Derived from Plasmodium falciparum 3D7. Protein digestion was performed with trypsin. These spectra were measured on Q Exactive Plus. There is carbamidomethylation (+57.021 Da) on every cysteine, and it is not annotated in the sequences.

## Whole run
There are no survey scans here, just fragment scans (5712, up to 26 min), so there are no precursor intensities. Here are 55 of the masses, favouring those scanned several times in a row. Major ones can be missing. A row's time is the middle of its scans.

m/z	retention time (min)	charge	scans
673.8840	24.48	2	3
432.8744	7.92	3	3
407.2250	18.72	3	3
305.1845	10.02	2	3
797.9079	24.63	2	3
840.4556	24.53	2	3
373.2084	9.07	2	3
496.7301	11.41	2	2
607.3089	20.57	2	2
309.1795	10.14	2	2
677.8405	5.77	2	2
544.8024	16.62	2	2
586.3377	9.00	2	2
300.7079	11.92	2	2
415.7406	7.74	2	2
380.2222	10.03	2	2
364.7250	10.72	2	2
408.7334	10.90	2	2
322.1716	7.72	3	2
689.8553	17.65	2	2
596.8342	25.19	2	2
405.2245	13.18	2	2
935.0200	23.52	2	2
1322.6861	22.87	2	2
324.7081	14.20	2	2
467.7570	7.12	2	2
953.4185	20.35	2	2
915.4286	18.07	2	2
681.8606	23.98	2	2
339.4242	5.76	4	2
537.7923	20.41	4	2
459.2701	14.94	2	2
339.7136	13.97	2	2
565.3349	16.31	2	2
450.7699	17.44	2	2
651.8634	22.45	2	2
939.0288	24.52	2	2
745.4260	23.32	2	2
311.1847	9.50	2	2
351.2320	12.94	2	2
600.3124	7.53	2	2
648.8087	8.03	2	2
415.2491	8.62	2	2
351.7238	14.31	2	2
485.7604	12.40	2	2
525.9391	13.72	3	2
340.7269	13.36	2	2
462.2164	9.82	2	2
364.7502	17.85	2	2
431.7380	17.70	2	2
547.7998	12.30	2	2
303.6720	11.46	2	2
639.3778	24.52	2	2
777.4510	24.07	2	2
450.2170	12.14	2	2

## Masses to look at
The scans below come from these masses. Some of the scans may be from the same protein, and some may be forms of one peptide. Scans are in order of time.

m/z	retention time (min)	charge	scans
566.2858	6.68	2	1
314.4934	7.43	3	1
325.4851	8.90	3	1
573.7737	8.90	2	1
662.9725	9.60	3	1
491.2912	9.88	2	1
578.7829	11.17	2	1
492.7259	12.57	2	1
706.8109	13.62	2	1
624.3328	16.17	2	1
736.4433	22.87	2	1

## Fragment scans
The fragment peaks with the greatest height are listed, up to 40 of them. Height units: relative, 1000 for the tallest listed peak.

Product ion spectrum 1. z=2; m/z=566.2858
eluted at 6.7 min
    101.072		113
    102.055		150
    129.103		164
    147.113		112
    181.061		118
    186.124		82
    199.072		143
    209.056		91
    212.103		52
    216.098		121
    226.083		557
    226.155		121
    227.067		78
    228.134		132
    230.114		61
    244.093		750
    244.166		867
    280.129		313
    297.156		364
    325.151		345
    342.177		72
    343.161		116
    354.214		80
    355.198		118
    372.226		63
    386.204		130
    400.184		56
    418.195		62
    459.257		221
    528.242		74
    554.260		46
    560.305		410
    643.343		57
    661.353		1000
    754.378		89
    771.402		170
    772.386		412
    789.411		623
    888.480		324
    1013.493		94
Marked peaks: y1 147.11, y2 244.17, y3 372.23, y4 459.26, y5 560.31, y6 661.35, y7 789.41, y8 888.48, b2 244.09, b3 343.16, y1-H2O 129.10, y2-H2O 226.16, y3-H2O 354.21, y3-NH3 355.20, y6-H2O 643.34, y7-H2O 771.40, y7-NH3 772.39, y7-H2O 2+ 386.20, b2-H2O 226.08, b2-NH3 227.07, b3-H2O 325.15, b5-H2O 554.26, a1 102.06, a2 216.10, internal QT-H2O 212.10, internal VQ 228.13, internal QT 230.11, internal NVQ 342.18, internal QTTS 418.20, immonium Q 101.07
Likeliest peptide: ENVQTTSQPK
ID confidence: 99%
Source protein: Exported protein 3 (PF3D7_1024800, Q8IJF6)

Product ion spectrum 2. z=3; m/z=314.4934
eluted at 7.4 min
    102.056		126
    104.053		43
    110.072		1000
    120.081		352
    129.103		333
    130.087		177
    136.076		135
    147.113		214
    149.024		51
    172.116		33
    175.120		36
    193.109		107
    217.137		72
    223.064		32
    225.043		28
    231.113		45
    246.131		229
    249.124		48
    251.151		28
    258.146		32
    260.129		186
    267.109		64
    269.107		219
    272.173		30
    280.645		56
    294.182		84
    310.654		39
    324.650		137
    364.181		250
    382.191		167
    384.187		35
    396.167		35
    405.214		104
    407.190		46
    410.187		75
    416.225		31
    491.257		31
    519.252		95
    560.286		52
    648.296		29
Marked peaks: y1 147.11, y2 294.18, y4 560.29, y4 2+ 280.65, b2 269.11, b3 382.19, b4 519.25, b4 2+ 260.13, b5 648.30, b5 2+ 324.65, y1-H2O 129.10, y1-NH3 130.09, y3-H2O 405.21, b3-H2O 364.18, a4 491.26, internal IH 251.15, internal HE 267.11, immonium E 102.06, immonium M 104.05, immonium H 110.07, immonium F 120.08
Likeliest peptide: HMIHEFK
ID confidence: 99%
Source protein: Exported protein 3 (PF3D7_1024800, Q8IJF6)

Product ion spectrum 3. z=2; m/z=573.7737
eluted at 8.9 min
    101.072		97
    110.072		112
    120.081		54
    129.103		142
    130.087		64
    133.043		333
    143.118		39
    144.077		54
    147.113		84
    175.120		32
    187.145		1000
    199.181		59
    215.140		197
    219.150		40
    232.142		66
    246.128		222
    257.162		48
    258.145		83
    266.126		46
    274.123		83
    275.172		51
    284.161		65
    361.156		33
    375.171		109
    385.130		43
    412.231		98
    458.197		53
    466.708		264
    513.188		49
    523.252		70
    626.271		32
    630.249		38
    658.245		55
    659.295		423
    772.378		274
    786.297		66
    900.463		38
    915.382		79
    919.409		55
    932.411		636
Marked peaks: y1 147.11, y2 275.17, y3 412.23, y5 659.30, y6 772.38, y7 932.41, y7 2+ 466.71, y8 2+ 523.25, b2 215.14, b3 375.17, y1-H2O 129.10, y1-NH3 130.09, y2-H2O 257.16, y2-NH3 258.15, y7-NH3 915.38, y7-NH3 2+ 458.20, a2 187.15, internal LC-CO 246.13, internal HQ 266.13, internal LC 274.12, internal CIS 361.16, internal SCH 385.13, internal SCHQ 513.19, immonium Q 101.07, immonium H 110.07, immonium C(cam) 133.04
Likeliest peptide: TLCISCHQK
ID confidence: 99%
Source protein: Inner membrane complex sub-compartment protein 1 (PF3D7_1011000, Q8IJT5)

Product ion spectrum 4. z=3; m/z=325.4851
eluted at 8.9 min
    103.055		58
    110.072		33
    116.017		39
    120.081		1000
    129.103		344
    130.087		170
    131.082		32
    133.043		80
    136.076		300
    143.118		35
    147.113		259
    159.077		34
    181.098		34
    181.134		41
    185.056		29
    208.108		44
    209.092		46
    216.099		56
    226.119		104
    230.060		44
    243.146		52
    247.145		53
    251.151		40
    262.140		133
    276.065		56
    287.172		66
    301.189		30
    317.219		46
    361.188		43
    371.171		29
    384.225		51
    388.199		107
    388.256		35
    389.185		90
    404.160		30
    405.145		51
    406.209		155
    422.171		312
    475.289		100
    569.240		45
Marked peaks: y1 147.11, y2 262.14, y3 422.17, y4 569.24, b2 243.15, b3 406.21, y1-H2O 129.10, y1-NH3 130.09, y3-H2O 404.16, y3-NH3 405.15, b2-NH3 226.12, b3-H2O 388.20, b3-NH3 389.19, internal CD 276.07, immonium F 120.08, immonium C(cam) 133.04, immonium Y 136.08
Likeliest peptide: KNYFCDK
ID confidence: 99%
Source protein: Exported protein 3 (PF3D7_1024800, Q8IJF6)

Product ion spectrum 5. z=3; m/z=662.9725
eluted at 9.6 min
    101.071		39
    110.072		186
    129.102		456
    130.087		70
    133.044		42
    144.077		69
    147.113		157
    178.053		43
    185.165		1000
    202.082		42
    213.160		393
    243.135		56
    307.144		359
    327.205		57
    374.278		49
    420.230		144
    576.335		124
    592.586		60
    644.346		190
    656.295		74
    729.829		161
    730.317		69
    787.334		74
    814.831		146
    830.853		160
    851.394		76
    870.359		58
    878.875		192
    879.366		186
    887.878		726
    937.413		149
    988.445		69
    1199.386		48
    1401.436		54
Marked peaks: y1 147.11, y3 374.28, y5 576.34, y7 851.39, y8 988.45, y11 2+ 656.30, y12 2+ 729.83, y13 2+ 787.33, y14 2+ 830.85, y15 2+ 887.88, y16 2+ 937.41, b2 213.16, b3 327.21, y1-H2O 129.10, y1-NH3 130.09, y15-H2O 2+ 878.88, y15-NH3 2+ 879.37, a2 185.17, internal NS 202.08, immonium H 110.07, immonium C(cam) 133.04
Likeliest peptide: LVNSDFGEHHCDSDKVK
ID confidence: 99%
Source protein: Phosphatidylethanolamine-binding protein, putative (PF3D7_0303900, Q9NLB9)

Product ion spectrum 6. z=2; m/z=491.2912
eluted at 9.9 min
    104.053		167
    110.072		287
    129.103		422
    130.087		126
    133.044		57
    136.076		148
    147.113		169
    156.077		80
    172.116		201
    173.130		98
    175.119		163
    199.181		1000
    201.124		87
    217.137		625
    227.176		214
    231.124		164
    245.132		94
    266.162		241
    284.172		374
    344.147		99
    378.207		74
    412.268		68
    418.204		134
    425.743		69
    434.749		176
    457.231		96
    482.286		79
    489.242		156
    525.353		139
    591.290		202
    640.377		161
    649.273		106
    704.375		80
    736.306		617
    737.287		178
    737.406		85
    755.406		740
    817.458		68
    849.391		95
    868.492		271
Marked peaks: y1 147.11, y2 284.17, y3 412.27, y4 525.35, y5 640.38, y6 755.41, y6 2+ 378.21, y7 868.49, y7 2+ 434.75, b2 227.18, b4 457.23, y1-H2O 129.10, y1-NH3 130.09, y2-H2O 266.16, y7-H2O 2+ 425.74, b7-H2O 817.46, a2 199.18, precursor-H2O 2+ 482.29, internal LDD 344.15, immonium H 110.07
Likeliest peptide: LLDDLKHK
ID confidence: 99%
Source protein: Exported protein 3 (PF3D7_1024800, Q8IJF6)

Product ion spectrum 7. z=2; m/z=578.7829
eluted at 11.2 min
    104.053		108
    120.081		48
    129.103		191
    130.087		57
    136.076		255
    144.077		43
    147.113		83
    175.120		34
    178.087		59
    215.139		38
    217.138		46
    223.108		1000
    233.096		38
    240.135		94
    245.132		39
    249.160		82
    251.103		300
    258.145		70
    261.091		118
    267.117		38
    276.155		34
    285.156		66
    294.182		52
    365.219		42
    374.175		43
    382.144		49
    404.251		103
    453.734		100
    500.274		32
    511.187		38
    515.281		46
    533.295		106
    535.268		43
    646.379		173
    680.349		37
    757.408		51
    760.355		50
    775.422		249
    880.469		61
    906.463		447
Marked peaks: y1 147.11, y2 276.16, y3 404.25, y4 533.30, y5 646.38, y6 775.42, y7 906.46, y7 2+ 453.73, y8 2+ 535.27, b2 251.10, b3 382.14, b4 511.19, y1-H2O 129.10, y1-NH3 130.09, y2-H2O 258.15, y4-H2O 515.28, y6-H2O 757.41, b2-H2O 233.10, a2 223.11, internal ME 261.09, internal MEI 374.18, internal EIEK 500.27, immonium M 104.05, immonium Y 136.08
Likeliest peptide: SYMEIEKEK
ID confidence: 99%
Source protein: Uncharacterized protein (PF3D7_1011500, Q8IJT0)

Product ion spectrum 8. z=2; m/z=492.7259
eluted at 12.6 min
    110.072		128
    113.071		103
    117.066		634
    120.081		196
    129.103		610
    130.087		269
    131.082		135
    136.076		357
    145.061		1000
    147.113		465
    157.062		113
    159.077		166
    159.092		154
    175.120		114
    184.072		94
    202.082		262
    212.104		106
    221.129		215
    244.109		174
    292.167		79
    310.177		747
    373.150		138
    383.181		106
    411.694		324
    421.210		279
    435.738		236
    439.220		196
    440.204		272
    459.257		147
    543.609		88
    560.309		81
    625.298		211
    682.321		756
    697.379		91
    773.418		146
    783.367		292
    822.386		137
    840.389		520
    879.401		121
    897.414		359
Marked peaks: y1 147.11, y2 310.18, y3 439.22, y4 625.30, y5 682.32, y6 783.37, y7 840.39, y8 897.41, b2 145.06, b3 202.08, y1-H2O 129.10, y1-NH3 130.09, y2-H2O 292.17, y3-H2O 421.21, y6-H2O 2+ 383.18, y7-H2O 822.39, y7-H2O 2+ 411.69, y8-H2O 879.40, y8-H2O 2+ 440.20, b3-H2O 184.07, a2 117.07, internal GT-CO 131.08, internal GT 159.08, internal GW 244.11, internal GWE 373.15, immonium Y 136.08, immonium W 159.09
Likeliest peptide: SGGTGWEYK
ID confidence: 99%
Source protein: Uncharacterized protein (PF3D7_1011500, Q8IJT0)

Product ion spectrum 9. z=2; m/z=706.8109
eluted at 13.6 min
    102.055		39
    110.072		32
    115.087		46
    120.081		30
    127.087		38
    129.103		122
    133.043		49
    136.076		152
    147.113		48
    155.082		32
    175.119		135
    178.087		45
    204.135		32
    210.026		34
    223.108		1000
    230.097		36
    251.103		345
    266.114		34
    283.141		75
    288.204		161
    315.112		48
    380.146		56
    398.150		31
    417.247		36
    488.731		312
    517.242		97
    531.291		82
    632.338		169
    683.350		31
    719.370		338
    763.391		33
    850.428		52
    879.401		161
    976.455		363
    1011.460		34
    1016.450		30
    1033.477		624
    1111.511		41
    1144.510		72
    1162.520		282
Marked peaks: y1 175.12, y2 288.20, y3 417.25, y4 531.29, y5 632.34, y6 719.37, y7 879.40, y8 976.46, y8 2+ 488.73, y9 1033.48, y9 2+ 517.24, y10 1162.52, b2 251.10, b3 380.15, y9-NH3 1016.45, y10-H2O 1144.51, a2 223.11, internal GP-CO 127.09, internal GP 155.08, internal GPC 315.11, immonium E 102.06, immonium C(cam) 133.04, immonium Y 136.08
Likeliest peptide: SYEGPCSTNELR
ID confidence: 99%
Source protein: Phosphatidylethanolamine-binding protein, putative (PF3D7_0303900, Q9NLB9)

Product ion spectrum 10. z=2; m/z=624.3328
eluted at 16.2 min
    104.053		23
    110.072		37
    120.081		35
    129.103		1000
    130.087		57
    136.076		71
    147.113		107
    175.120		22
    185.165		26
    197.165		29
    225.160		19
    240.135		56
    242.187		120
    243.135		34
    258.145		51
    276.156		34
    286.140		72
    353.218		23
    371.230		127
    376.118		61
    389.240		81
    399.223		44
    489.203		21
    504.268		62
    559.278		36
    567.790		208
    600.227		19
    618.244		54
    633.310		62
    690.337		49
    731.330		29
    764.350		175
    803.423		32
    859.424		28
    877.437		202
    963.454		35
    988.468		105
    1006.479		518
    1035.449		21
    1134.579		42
Marked peaks: y1 147.11, y2 276.16, y3 389.24, y4 504.27, y5 633.31, y6 764.35, y7 877.44, y8 1006.48, y9 1134.58, y9 2+ 567.79, b2 242.19, b3 371.23, b7 859.42, y1-H2O 129.10, y1-NH3 130.09, y2-H2O 258.15, y8-H2O 988.47, y9-NH3 2+ 559.28, b2-NH3 225.16, b3-H2O 353.22, internal EI 243.14, internal MED 376.12, internal IMED 489.20, immonium M 104.05
Likeliest peptide: IKEIMEDLEK
ID confidence: 99%
Source protein: Exported protein 3 (PF3D7_1024800, Q8IJF6)

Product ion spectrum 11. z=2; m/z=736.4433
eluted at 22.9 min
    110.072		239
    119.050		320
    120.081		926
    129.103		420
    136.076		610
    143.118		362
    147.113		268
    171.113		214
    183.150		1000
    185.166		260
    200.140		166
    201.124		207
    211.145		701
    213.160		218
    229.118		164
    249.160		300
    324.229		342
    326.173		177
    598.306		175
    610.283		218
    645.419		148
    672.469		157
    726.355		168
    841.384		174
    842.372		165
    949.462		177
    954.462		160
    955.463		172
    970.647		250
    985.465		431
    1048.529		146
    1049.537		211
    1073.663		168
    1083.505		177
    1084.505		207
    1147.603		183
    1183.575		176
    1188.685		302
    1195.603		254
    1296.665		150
Marked peaks: y1 147.11, y6 672.47, y10 1073.66, y11 1188.69, b2 171.11, y1-H2O 129.10, a2 143.12
Likeliest peptide: GIIDSTNVIISVIK
ID confidence: 90%
Source protein: 60 kDa chaperonin (PF3D7_1232100, Q8I0V3)

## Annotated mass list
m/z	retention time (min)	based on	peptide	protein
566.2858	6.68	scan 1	ENVQTTSQPK	Exported protein 3 (Q8IJF6)
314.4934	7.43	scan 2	HMIHEFK	Exported protein 3 (Q8IJF6)
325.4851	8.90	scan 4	KNYFCDK	Exported protein 3 (Q8IJF6)
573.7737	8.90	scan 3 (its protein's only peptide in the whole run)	TLCISCHQK	Inner membrane complex sub-compartment protein 1 (Q8IJT5) (rests on one peptide)
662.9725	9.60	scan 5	LVNSDFGEHHCDSDKVK	Phosphatidylethanolamine-binding protein, putative (Q9NLB9)
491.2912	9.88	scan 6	LLDDLKHK	Exported protein 3 (Q8IJF6)
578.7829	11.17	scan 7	SYMEIEKEK	Uncharacterized protein (Q8IJT0)
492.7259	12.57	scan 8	SGGTGWEYK	Uncharacterized protein (Q8IJT0)
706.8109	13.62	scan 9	SYEGPCSTNELR	Phosphatidylethanolamine-binding protein, putative (Q9NLB9)
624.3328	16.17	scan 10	IKEIMEDLEK	Exported protein 3 (Q8IJF6)
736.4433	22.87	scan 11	GIIDSTNVIISVIK	60 kDa chaperonin (Q8I0V3)

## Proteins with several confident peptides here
- Scans 1, 2, 4, 6 and 10: 5 peptides of Exported protein 3 (PF3D7_1024800, Q8IJF6). These scans cover residues 616-622, 828-852 and 1159-1168 of its 1464 residues.
- Scans 5 and 9: 2 peptides of Phosphatidylethanolamine-binding protein, putative (PF3D7_0303900, Q9NLB9). These scans cover residues 26-42 and 124-135 of its 197 residues.
- Scans 7 and 8: 2 peptides of Uncharacterized protein (PF3D7_1011500, Q8IJT0). These scans cover residues 134-151 of its 175 residues.